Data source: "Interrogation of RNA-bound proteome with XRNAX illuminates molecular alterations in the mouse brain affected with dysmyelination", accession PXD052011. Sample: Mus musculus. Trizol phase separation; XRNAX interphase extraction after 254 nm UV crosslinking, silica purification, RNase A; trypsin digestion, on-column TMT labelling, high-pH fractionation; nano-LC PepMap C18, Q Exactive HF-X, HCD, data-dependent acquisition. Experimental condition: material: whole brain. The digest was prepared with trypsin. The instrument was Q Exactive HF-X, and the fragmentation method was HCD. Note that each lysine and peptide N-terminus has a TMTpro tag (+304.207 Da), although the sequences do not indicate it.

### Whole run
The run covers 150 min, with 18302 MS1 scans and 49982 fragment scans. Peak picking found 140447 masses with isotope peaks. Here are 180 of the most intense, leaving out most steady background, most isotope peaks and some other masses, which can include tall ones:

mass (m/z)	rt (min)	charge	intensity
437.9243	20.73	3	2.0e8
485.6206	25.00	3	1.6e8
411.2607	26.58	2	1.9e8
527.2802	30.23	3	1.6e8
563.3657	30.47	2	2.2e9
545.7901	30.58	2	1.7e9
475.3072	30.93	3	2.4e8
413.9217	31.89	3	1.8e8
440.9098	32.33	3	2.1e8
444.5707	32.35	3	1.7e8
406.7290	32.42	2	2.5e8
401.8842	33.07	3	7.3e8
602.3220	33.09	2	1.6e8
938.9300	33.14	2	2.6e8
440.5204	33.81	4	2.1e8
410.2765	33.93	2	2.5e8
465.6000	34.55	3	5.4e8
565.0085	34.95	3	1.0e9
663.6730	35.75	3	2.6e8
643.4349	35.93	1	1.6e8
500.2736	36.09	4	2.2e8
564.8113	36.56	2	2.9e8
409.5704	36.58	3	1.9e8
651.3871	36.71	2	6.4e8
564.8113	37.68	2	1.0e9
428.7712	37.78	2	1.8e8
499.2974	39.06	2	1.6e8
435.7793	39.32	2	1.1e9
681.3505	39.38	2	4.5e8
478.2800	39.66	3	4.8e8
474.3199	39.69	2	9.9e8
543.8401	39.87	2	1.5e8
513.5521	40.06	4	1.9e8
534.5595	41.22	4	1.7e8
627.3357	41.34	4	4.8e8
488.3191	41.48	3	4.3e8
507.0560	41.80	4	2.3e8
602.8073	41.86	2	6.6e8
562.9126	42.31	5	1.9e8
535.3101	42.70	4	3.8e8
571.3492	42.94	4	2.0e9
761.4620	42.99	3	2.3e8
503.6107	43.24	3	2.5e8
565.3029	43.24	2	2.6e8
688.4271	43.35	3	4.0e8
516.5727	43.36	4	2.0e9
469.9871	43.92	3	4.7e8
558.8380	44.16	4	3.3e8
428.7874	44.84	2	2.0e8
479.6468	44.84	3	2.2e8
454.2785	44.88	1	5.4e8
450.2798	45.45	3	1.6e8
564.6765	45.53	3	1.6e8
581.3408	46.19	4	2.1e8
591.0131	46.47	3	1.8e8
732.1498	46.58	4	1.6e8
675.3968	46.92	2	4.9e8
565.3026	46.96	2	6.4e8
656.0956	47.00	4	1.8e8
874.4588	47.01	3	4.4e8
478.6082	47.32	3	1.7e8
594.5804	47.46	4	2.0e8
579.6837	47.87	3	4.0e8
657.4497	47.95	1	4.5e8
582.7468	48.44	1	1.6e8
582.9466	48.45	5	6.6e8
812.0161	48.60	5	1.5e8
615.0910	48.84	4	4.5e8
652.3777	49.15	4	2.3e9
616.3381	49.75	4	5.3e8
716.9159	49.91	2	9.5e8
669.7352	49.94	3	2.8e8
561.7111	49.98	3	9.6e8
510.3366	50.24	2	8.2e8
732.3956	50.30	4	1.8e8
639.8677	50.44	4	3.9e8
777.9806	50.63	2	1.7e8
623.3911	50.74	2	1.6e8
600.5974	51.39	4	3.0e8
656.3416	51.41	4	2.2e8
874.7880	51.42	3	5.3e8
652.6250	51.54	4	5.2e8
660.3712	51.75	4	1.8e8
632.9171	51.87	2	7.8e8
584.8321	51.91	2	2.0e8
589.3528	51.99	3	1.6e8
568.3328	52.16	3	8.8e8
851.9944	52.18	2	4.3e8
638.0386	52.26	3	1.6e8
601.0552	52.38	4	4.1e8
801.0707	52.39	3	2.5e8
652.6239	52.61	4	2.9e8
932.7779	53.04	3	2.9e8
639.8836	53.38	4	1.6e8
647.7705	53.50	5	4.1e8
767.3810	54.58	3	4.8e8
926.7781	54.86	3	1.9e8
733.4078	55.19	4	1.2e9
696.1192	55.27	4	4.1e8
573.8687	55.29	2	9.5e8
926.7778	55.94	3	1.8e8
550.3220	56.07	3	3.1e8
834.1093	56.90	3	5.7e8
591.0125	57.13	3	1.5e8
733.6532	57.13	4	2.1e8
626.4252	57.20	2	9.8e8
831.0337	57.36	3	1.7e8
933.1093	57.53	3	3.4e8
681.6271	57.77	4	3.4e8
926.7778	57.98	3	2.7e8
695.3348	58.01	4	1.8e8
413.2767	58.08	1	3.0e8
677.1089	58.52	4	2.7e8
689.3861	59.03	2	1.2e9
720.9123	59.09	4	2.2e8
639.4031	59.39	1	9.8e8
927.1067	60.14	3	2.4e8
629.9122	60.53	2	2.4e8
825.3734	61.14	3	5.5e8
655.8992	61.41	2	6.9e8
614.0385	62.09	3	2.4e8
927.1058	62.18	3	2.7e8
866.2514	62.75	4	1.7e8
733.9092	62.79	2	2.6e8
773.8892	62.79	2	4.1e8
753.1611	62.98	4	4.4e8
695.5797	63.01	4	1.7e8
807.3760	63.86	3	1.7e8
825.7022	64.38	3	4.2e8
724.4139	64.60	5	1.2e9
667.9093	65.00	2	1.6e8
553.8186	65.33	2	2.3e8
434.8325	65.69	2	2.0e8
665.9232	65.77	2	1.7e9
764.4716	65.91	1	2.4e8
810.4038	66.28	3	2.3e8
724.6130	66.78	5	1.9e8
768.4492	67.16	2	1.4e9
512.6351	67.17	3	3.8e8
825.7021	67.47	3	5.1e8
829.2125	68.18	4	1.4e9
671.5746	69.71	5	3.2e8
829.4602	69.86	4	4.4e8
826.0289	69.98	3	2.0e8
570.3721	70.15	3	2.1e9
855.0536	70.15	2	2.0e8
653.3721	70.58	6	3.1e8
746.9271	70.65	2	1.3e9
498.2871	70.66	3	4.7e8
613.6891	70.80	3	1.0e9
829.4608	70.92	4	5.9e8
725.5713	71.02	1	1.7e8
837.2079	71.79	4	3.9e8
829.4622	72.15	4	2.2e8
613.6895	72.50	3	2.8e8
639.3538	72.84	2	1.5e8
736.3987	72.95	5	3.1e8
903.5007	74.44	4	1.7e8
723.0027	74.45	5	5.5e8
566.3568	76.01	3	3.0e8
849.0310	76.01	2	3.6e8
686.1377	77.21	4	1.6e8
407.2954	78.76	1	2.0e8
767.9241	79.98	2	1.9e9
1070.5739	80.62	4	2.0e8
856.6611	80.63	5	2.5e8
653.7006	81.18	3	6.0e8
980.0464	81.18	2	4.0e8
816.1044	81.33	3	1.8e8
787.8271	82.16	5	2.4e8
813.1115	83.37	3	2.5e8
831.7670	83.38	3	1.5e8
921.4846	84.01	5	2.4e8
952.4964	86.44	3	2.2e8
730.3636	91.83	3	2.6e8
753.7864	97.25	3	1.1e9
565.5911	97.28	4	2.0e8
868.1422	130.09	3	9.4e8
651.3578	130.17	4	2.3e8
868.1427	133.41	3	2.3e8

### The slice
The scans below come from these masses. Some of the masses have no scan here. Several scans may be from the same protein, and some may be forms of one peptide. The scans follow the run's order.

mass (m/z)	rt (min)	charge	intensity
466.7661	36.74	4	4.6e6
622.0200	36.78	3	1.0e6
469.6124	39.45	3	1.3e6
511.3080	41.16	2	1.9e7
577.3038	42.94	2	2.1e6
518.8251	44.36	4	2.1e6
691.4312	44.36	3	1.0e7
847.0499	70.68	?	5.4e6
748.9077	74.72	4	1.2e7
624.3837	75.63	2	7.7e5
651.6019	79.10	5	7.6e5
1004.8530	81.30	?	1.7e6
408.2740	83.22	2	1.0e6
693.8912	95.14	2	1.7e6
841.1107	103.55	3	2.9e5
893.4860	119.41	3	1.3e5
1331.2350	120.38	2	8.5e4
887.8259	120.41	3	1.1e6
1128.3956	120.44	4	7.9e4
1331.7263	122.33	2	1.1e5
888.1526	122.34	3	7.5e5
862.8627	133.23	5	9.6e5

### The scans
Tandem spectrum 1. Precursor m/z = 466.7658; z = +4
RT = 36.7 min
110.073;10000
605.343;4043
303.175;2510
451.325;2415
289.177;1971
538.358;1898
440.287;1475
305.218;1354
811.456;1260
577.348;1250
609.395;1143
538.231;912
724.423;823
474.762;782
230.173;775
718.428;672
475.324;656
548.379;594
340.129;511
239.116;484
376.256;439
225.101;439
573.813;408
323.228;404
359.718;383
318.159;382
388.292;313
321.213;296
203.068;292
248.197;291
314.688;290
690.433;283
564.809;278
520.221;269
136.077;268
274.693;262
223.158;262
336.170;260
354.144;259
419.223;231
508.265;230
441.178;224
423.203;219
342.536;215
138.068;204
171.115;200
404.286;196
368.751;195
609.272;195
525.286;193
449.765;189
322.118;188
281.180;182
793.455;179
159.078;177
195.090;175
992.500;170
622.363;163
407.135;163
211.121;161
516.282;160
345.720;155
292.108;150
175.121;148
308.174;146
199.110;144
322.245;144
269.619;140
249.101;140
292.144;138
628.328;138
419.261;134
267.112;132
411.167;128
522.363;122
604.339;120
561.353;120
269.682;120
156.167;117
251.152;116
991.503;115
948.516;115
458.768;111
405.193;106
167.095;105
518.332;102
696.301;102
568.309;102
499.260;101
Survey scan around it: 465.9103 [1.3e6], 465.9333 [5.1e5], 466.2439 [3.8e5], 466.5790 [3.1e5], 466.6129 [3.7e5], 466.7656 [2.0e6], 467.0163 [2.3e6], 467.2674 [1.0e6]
Possible peptides:
#1 YHIPTHSDASK (prob. 99%)
From: PDZ and LIM domain protein 5 (Pdlim5, Q8CI51)
Marked peaks:
110.073,Imm-H
136.077,Imm-Y
159.078,internal AS
171.115,internal PT-CO
199.110,internal PT
203.068,internal SD
211.121,internal TH-CO
223.158,internal HI-CO
225.101,internal HS
239.116,internal TH
251.152,internal HI
269.682,y2(2+)
303.175,b2(2+)
305.218,whole tag
318.159,internal PTH-H2O
322.118,internal HSD-H2O
336.170,internal PTH
340.129,internal HSD
359.718,b3(2+)
411.167,internal HSDA
419.223,b8(3+)
423.203,internal PTHS
440.287,a1
441.178,internal THSD
449.765,b5-H2O(2+)
451.325,y1
458.768,b5(2+)
474.762,y6(2+)
516.282,y7-H2O(2+)
525.286,y7(2+)
538.231,internal PTHSD
538.358,y2
564.809,y8-H2O(2+)
573.813,y8(2+)
577.348,a2
605.343,b2
609.272,internal PTHSDA
609.395,y3
628.328,b8(2+)
690.433,a3
718.428,b3
724.423,y4
811.456,y5
948.516,y6

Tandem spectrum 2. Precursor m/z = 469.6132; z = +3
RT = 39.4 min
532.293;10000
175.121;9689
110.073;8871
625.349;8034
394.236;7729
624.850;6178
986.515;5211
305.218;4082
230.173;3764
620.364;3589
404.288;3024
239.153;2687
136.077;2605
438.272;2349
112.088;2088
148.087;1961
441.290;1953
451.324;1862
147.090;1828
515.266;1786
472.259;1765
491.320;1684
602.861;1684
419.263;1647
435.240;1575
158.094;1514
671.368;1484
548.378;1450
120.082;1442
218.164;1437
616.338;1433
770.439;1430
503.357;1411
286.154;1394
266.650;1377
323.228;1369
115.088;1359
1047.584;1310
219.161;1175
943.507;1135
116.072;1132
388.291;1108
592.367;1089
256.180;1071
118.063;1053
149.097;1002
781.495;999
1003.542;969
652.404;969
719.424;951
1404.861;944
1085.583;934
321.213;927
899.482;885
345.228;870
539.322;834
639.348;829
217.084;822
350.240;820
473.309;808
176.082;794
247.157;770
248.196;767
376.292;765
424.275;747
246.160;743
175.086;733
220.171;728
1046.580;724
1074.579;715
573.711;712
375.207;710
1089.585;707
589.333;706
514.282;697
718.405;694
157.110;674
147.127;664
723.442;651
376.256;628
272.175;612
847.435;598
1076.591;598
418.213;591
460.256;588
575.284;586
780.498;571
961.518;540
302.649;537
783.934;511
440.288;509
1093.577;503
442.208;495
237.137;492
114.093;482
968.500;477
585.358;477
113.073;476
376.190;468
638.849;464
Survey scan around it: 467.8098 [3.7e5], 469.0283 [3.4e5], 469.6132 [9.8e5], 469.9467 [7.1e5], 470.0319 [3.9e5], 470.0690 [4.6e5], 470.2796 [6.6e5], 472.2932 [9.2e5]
Possible peptides:
#1 VSEVRPPYR (prob. 99%)
From: Purine-rich element-binding protein gamma (Purg, Q8R4E6)
Marked peaks:
112.088,Imm-R-NH3
136.077,Imm-Y
157.110,y1-H2O
158.094,y1-NH3
175.121,y1
266.650,y4(2+)
305.218,whole tag
376.292,a1
394.236,y6(2+)
404.288,b1
418.213,y3-NH3
435.240,y3
438.272,b5(2+)
472.259,internal SEVR
473.309,b2-H2O
491.320,b2
514.282,y4-H2O
515.266,y4-NH3
532.293,y4
592.367,a3
620.364,b3
671.368,y5-NH3
770.439,y6-NH3
899.482,y7-NH3
986.515,y8-NH3
1003.542,y8

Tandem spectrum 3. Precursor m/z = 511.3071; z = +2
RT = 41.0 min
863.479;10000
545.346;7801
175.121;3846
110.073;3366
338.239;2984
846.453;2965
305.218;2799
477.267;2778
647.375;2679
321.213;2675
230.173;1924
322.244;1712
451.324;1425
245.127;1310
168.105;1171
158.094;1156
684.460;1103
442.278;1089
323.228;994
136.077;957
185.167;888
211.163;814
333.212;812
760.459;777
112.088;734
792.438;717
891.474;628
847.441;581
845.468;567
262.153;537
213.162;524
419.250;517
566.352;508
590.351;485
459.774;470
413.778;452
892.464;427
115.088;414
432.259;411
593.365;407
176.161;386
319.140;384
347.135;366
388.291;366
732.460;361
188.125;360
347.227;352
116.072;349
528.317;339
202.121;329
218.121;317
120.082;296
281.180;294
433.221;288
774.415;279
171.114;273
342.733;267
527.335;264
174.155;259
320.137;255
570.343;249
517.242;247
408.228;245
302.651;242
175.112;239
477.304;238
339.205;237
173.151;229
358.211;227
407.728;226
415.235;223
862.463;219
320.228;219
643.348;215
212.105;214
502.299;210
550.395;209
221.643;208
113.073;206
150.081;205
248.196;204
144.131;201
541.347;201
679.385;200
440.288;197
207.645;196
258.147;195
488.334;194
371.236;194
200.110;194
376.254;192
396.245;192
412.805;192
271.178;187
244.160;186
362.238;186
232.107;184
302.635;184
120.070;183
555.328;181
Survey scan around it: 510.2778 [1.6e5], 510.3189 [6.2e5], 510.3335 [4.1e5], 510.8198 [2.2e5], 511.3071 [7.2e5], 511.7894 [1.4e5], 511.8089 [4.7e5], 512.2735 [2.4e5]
Possible peptides:
#1 GDIGLSR (prob. 95%)
From: Myelin expression factor 2 (Myef2, Q8C854) (or a close relative)
Marked peaks:
112.088,Imm-R-NH3
158.094,y1-NH3
175.121,y1
245.127,y2-NH3
258.147,internal GLS
262.153,y2
305.218,whole tag
358.211,y3-NH3
362.238,b1
415.235,y4-NH3
432.259,y4
477.267,b2
502.299,p-H2O(2+)
527.335,y5-H2O
528.317,y5-NH3
545.346,y5
590.351,b3
643.348,y6-NH3
647.375,b4
732.460,a5
760.459,b5

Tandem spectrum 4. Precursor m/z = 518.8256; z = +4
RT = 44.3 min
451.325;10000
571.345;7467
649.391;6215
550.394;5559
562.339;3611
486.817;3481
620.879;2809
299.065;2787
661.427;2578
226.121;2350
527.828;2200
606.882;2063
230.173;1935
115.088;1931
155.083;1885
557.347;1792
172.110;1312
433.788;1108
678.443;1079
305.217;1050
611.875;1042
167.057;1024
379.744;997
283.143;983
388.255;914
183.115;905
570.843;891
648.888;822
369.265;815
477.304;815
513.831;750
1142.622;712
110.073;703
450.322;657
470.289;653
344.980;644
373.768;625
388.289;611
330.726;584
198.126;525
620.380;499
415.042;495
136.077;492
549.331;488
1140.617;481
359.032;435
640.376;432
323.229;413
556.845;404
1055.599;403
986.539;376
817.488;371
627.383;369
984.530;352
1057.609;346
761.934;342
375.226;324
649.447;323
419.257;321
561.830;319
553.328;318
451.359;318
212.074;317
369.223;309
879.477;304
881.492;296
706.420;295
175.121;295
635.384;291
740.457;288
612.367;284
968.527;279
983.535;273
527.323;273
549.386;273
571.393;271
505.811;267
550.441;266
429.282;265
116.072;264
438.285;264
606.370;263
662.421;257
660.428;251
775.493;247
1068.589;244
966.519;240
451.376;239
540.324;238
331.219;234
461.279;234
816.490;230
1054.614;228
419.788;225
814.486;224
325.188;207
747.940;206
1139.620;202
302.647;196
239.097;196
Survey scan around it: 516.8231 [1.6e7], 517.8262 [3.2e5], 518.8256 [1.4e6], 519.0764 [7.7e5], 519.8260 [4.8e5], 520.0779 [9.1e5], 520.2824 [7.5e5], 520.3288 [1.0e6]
Possible peptides:
#1 KESTSVGPQVK (prob. 99%)
From: Zinc finger CCCH domain-containing protein 18 (Zc3h18, Q0P678)
Marked peaks:
155.083,internal GP
198.126,internal PQ-CO
226.121,internal PQ
283.143,internal GPQ
305.217,whole tag
325.188,internal PQV
331.219,y3-NH3(2+)
369.265,b1(2+)
379.744,y4-NH3(2+)
388.255,y4(2+)
433.788,b2(2+)
451.325,y1
477.304,b3(2+)
527.828,b4(2+)
550.394,y2
562.339,b5-H2O(2+)
571.345,b5(2+)
611.875,b6-H2O(2+)
612.367,b6-NH3(2+)
620.879,b6(2+)
649.391,b7(2+)
661.427,y3-NH3

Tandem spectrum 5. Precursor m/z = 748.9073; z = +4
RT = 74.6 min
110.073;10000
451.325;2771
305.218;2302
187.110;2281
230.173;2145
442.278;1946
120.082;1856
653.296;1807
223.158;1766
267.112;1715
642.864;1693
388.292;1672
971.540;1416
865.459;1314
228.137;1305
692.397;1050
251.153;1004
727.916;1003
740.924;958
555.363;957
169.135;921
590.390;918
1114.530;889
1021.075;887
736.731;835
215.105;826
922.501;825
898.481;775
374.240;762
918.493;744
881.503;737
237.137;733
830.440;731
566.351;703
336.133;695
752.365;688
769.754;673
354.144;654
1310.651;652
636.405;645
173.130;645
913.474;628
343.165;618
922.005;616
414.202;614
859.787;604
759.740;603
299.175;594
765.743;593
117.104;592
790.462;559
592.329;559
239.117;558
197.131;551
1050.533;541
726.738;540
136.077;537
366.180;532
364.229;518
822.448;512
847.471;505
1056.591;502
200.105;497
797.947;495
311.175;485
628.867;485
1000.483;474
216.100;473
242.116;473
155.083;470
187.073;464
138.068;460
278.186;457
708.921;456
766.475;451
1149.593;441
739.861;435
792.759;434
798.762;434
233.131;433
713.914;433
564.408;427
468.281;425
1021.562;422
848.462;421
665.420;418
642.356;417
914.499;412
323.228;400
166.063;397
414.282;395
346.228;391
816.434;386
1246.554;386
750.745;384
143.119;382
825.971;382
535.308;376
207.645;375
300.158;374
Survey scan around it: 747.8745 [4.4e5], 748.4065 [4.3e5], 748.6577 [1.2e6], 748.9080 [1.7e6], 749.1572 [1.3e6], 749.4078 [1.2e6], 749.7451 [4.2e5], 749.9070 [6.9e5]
Possible peptides:
#1 HIVERNTEFYHIPTHSDASK as its M+3 isotope (prob. 25%)
From: PDZ and LIM domain protein 5 (Pdlim5, Q8CI51), if the peptide is right
Marked peaks:
110.073,Imm-H
120.082,Imm-F
136.077,Imm-Y
278.186,b2(2+)
305.218,whole tag
414.282,a1
442.278,b1
451.325,y1
555.363,b2
642.356,b8(2+)
642.864,b8(2+) 13C
922.501,b12(2+)
1021.562,b14(2+)

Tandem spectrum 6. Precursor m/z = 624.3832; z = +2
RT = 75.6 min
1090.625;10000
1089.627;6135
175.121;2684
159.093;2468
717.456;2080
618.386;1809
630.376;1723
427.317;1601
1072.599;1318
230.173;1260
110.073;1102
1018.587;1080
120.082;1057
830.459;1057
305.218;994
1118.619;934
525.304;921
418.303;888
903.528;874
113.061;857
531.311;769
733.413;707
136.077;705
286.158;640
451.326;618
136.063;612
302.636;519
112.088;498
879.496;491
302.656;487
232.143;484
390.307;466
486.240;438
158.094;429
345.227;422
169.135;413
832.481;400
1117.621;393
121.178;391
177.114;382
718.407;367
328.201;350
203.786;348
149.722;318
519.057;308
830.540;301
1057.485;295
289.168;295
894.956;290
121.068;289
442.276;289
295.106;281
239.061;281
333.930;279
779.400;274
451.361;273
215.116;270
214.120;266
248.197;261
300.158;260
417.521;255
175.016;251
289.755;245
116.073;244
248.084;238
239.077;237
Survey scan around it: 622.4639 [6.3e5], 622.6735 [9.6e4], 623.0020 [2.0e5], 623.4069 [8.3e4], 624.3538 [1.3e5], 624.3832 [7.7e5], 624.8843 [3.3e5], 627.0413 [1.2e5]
Possible peptides:
#1 IAEVWIGR (prob. 99%)
From: Purine-rich element-binding protein gamma (Purg, Q8R4E6)
Marked peaks:
112.088,Imm-R-NH3
158.094,y1-NH3
159.093,Imm-W
175.121,y1
215.116,y2-NH3
232.143,y2
300.158,internal AEV
305.218,whole tag
328.201,y3-NH3
345.227,y3
390.307,a1
418.303,b1
486.240,internal AEVW
531.311,y4
618.386,b3
630.376,y5
717.456,b4
830.459,y7
903.528,b5

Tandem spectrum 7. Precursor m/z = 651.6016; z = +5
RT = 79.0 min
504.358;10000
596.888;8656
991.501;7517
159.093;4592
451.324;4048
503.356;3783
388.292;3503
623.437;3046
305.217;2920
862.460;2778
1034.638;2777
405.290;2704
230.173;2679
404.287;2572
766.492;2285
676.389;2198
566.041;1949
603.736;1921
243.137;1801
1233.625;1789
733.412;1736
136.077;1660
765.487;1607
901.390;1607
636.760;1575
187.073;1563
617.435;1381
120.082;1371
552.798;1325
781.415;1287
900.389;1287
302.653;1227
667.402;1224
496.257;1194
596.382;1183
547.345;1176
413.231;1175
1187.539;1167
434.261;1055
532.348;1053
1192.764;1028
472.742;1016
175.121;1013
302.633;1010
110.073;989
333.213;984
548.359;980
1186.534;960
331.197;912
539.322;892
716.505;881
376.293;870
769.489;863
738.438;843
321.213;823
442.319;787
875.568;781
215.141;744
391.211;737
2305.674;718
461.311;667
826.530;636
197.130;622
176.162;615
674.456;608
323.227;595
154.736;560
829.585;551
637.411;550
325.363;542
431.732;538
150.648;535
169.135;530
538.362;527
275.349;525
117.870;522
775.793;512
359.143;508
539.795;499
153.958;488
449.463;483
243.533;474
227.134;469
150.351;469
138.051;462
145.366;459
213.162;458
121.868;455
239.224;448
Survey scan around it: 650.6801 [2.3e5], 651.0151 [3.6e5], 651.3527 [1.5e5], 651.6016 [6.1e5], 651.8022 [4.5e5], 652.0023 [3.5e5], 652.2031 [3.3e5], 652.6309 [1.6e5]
Possible peptides:
#1 EIEGEEIEIVLAKPPDKK (prob. 99%)
From: Heterogeneous nuclear ribonucleoprotein Q (Hnrnpr, Q8VHM5)
Marked peaks:
305.217,whole tag
434.261,b1
442.319,y2(2+)
451.324,y1
547.345,b2
548.359,y4(2+)
566.041,y7(3+)
596.888,y5(2+)
603.736,y8(3+)
617.435,internal LAK
636.760,y9(3+)
674.456,y10(3+)
676.389,b3
716.505,internal VLAK
733.412,b4
862.460,b5
991.501,b6
1192.764,y5
1233.625,b8

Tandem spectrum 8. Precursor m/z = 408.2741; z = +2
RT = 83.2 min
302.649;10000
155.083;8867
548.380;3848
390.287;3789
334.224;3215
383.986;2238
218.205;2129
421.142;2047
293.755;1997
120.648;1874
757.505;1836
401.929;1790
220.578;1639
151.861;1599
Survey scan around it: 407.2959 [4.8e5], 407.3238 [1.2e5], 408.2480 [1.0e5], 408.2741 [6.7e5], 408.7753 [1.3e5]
Possible peptides: no peptide assigned

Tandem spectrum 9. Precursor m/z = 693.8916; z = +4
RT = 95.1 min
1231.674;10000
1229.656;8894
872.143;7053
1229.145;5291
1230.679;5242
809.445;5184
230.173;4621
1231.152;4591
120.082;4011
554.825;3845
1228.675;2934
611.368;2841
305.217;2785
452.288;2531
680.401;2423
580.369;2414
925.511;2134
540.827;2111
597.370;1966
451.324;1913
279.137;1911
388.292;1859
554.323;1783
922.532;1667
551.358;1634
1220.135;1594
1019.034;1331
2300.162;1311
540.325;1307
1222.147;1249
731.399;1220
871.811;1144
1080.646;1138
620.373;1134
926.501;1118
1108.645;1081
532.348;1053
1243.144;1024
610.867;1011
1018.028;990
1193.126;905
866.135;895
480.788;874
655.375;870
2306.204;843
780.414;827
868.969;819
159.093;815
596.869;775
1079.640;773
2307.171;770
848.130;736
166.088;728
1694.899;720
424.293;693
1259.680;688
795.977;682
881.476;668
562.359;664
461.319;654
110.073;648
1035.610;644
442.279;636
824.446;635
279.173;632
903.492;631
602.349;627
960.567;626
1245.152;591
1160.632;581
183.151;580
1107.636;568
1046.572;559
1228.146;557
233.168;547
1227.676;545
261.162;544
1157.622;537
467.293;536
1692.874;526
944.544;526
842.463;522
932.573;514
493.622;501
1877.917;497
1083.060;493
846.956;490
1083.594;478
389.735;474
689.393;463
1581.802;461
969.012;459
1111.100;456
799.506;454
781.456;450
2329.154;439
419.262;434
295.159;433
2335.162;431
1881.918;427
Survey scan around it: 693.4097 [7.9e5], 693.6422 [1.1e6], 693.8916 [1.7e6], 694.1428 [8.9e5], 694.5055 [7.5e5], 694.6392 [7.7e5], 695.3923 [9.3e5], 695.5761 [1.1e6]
Possible peptides:
#1 TTPSVVAFTADGERLVGM[Oxidation]PAK as its M+1 isotope (prob. 25%)
From: Stress-70 protein, mitochondrial (Hspa9, P38647), if the peptide is right
Marked peaks:
120.082,Imm-F
451.324,y1
680.401,y10-H2O(2+)
689.393,y10(2+)
824.446,y13-NH3(2+)
868.969,b14(2+)
922.532,y6
925.511,b15(2+)
932.573,a7
960.567,b7
1035.610,y7
1079.640,a8
1080.646,a8 13C
1107.636,b8
1108.645,b8 13C

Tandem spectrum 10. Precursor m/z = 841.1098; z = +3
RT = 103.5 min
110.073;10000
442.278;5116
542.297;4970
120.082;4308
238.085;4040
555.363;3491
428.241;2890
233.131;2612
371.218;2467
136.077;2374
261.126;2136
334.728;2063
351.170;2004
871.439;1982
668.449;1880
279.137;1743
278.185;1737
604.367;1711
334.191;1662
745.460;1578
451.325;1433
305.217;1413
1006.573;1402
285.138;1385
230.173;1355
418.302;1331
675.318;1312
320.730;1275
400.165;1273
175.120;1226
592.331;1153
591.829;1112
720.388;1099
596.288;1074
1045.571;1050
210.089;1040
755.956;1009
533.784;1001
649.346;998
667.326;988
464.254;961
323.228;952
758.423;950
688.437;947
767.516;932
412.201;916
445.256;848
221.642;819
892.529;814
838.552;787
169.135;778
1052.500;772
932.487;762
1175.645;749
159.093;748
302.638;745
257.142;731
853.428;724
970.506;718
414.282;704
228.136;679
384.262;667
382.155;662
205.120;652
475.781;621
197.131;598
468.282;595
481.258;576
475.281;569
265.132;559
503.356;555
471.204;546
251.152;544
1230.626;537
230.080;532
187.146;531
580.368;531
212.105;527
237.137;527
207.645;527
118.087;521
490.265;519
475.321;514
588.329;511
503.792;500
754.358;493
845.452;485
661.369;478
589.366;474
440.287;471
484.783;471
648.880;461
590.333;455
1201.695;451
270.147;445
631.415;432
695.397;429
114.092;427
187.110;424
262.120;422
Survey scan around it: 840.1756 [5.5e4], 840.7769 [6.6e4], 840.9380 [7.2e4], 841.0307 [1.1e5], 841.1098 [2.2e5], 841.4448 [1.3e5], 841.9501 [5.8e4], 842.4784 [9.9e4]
Possible peptides:
#1 IGGGVGFGGLEAM[Oxidation]NSMAGFGGVGR as its M+3 isotope (prob. 85%)
From: Myelin expression factor 2 (Myef2, Q8C854)
Marked peaks:
120.082,Imm-F
175.120,y1
305.217,whole tag
418.302,b1
445.256,y5
475.321,b2
589.366,b4
592.331,y6
649.346,y7
688.437,b5
720.388,y8
745.460,b6
892.529,b7
1006.573,b9
1052.500,y11

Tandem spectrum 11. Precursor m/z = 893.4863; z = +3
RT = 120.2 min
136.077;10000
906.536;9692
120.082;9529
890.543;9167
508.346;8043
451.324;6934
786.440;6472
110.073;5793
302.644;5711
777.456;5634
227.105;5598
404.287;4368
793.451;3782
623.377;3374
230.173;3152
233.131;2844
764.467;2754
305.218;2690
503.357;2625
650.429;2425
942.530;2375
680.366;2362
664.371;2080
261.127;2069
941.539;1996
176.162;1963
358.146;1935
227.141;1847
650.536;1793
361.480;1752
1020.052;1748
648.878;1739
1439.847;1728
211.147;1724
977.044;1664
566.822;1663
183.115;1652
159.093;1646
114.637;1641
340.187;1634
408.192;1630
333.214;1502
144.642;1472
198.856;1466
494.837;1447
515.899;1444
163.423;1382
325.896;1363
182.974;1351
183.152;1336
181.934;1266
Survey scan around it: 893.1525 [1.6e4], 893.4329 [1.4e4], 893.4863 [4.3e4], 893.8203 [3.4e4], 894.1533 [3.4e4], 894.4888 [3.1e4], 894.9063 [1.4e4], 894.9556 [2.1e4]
Possible peptides:
#1 DM[Oxidation]IILPEMVGSMVGVYN[Deamidated]GK (prob. 75%)
#2 DMIILPEM[Oxidation]VGSMVGVYN[Deamidated]GK (prob. 5%)
#3 DMIILPEMVGSM[Oxidation]VGVYN[Deamidated]GK (prob. 5%)
The peaks do not settle the modification site.
From: Small ribosomal subunit protein uS19 (Rps15, P62843)
Marked peaks, taking the likeliest candidate:
136.077,Imm-Y
305.218,whole tag
340.187,internal LPE
358.146,internal PEM
451.324,y1
508.346,y2
623.377,y3
680.366,b3
786.440,y4
793.451,b4
906.536,b5
942.530,y6

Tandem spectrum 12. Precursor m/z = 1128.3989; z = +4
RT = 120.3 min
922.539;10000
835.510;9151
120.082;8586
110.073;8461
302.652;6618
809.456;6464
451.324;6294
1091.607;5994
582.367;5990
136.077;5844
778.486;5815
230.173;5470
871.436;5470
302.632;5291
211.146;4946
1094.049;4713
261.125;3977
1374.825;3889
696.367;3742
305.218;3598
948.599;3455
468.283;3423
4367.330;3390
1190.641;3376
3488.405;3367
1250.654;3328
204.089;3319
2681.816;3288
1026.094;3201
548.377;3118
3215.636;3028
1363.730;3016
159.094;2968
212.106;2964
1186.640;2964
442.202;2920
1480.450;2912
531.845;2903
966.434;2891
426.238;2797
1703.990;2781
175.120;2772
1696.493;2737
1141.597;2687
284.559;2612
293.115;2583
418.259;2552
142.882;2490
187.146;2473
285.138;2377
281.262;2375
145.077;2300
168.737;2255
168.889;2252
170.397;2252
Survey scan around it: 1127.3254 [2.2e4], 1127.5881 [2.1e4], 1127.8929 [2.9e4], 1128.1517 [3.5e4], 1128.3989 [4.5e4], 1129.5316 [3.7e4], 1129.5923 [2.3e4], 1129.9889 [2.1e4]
Possible peptides: unknown

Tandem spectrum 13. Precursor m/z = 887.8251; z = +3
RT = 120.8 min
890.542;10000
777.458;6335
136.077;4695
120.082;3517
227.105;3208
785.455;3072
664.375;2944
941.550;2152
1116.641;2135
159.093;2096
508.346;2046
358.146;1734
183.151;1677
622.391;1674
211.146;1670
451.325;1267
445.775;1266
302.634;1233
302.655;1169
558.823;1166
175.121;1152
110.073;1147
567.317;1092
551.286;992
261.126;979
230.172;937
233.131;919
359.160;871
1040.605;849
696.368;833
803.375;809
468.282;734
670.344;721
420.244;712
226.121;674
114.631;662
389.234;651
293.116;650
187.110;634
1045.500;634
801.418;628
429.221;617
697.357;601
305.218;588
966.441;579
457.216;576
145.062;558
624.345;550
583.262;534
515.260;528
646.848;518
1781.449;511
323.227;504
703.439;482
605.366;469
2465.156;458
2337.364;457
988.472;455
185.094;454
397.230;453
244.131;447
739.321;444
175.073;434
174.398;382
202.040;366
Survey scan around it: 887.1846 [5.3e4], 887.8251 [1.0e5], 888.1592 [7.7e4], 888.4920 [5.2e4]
Possible peptides:
#1 DMIILPEMVGSMVGVYNGK (prob. 99%)
From: Small ribosomal subunit protein uS19 (Rps15, P62843)
Marked peaks:
136.077,Imm-Y
145.062,internal GS
183.151,internal LP-CO
211.146,internal LP
226.121,internal VGS-H2O
227.105,internal PE
244.131,internal VGS
305.218,whole tag
358.146,internal PEM
420.244,b1
451.325,y1
457.216,internal PEMV
508.346,y2
551.286,b2
605.366,y3-NH3
622.391,y3
664.375,b3
777.458,b4
785.455,y4
890.542,b5
941.550,y6
1116.641,b7

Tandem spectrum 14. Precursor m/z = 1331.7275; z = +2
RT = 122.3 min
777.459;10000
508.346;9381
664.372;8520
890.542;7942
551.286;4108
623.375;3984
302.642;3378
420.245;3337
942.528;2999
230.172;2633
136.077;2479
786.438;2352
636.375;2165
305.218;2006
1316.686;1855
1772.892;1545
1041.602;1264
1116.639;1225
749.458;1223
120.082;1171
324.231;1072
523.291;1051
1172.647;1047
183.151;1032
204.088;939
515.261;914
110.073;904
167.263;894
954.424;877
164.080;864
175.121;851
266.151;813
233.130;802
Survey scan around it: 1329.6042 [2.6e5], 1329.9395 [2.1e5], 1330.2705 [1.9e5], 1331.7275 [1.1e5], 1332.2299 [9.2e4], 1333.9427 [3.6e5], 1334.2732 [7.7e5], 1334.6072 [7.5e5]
Against scan 13, this peptide measures about 0.99 Da heavier. Shared peaks include that scan's b1, b2, b3, b4, b5, b7 and y2. Shifted by that mass: that scan's y3 to 623.375, y4 to 786.438, y6 to 942.528.
Possible peptides:
#1 DMIILPEMVGSMVGVYN[Deamidated]GK (prob. 99%)
From: Small ribosomal subunit protein uS19 (Rps15, P62843)
Marked peaks:
136.077,Imm-Y
305.218,whole tag
324.231,internal ILP
420.245,b1
508.346,y2
523.291,a2
551.286,b2
623.375,y3
636.375,a3
664.372,b3
749.458,a4
777.459,b4
786.438,y4
890.542,b5
942.528,y6
1041.602,y7
1116.639,b7
1172.647,y8
1316.686,y10
1772.892,y14

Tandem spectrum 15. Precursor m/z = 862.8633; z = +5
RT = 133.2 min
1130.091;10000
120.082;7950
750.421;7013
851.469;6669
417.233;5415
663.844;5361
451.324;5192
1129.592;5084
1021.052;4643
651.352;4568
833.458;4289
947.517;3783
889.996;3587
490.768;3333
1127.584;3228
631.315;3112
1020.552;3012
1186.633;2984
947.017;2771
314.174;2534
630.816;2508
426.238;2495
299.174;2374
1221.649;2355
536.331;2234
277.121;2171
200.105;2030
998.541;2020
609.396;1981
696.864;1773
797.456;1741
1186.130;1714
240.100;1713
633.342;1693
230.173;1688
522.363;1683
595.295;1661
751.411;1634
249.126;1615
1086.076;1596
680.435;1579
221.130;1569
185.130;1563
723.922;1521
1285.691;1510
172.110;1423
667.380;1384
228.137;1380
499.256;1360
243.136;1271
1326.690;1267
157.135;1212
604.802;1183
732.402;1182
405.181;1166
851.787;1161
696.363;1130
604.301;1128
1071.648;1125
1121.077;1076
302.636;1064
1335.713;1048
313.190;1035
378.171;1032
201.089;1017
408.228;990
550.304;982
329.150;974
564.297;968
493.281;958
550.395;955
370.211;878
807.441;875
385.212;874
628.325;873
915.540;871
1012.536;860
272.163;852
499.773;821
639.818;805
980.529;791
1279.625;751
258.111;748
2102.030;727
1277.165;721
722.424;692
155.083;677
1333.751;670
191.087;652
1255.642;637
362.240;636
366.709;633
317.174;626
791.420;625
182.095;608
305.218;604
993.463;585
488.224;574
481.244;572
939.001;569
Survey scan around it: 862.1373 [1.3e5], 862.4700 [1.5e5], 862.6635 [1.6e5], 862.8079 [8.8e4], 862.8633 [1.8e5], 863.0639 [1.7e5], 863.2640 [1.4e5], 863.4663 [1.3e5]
Possible peptides:
#1 GMGTVTFEQAIEAVQAISMFNGQFLFDRPMHVK as its M+2 isotope (prob. 95%)
From: Myelin expression factor 2 (Myef2, Q8C854)
Marked peaks:
120.082,Imm-F
157.135,internal AI-CO
172.110,internal QA-CO
185.130,internal AI
200.105,internal QA
201.089,internal EA
221.130,internal TF-CO
228.137,internal VQ
240.100,internal EQ-H2O
243.136,internal IE
249.126,internal TF
258.111,internal EQ
272.163,internal AIS
277.121,internal FE
299.174,internal AVQ
305.218,whole tag
313.190,internal QAI
314.174,internal AIE
329.150,internal EQA
362.240,b1
370.211,internal AVQA
378.171,internal TFE
385.212,internal AIEA
405.181,internal FEQ
451.324,y1
493.281,b2
536.331,y6(2+)
550.304,b3
550.395,y2
633.342,b4-H2O
651.352,b4
667.380,y8(2+)
722.424,a5
723.922,y9(2+)
750.421,b5
797.456,y10(2+)
833.458,b6-H2O
851.469,b6
889.996,y12(2+)
915.540,y5
947.017,y13(2+)
947.517,y13(2+) 13C
980.529,b7-H2O
998.541,b7
1020.552,y14(2+)
1021.052,y14(2+) 13C
1071.648,y6
1086.076,y15(2+)
1121.077,y16-NH3(2+)
1127.584,b8
1129.592,y16(2+)
1130.091,y16(2+) 13C
1186.130,y17(2+)
1186.633,y17(2+) 13C
1221.649,y18(2+)
1255.642,b9
1277.165,y19-NH3(2+)
1285.691,y19(2+)
1326.690,b10
1333.751,y8

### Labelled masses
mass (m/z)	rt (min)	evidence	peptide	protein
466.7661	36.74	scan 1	YHIPTHSDASK	Pdlim5
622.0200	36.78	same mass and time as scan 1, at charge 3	YHIPTHSDASK	Pdlim5
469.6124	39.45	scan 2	VSEVRPPYR	Purg
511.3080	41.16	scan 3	GDIGLSR	Myef2 (or a close relative)
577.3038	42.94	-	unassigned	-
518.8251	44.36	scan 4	KESTSVGPQVK	Zc3h18
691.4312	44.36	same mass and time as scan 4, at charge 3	KESTSVGPQVK	Zc3h18
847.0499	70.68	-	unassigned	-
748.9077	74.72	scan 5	HIVERNTEFYHIPTHSDASK as its M+3 isotope (only a guess)	Pdlim5, if the peptide is right
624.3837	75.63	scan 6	IAEVWIGR	Purg
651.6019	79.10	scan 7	EIEGEEIEIVLAKPPDKK	Hnrnpr
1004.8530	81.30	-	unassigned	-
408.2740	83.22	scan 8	unassigned	-
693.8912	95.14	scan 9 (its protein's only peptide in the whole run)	TTPSVVAFTADGERLVGM[Oxidation]PAK as its M+1 isotope (only a guess)	Hspa9, if the peptide is right (rests on one peptide)
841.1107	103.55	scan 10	IGGGVGFGGLEAM[Oxidation]NSMAGFGGVGR as its M+3 isotope	Myef2
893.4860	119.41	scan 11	DM[Oxidation]IILPEMVGSMVGVYN[Deamidated]GK (site uncertain)	Rps15
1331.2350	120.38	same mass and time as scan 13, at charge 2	DMIILPEMVGSMVGVYNGK	Rps15
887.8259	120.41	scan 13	DMIILPEMVGSMVGVYNGK	Rps15
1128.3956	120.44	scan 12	unassigned	-
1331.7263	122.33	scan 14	DMIILPEMVGSMVGVYN[Deamidated]GK	Rps15
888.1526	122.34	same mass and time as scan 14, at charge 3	DMIILPEMVGSMVGVYN[Deamidated]GK	Rps15
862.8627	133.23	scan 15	GMGTVTFEQAIEAVQAISMFNGQFLFDRPMHVK as its M+2 isotope	Myef2

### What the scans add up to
- Scans 2 and 6: 2 peptides of Purine-rich element-binding protein gamma (Purg, Q8R4E6). These scans cover residues 90-97 and 292-300 of its 350 residues.
- Scans 3, 10 and 15: 3 peptides of Myelin expression factor 2 (Myef2, Q8C854). These scans cover residues 265-297, 368-391 and 411-417 of its 591 residues. 1 of the peptides could also come from a close relative.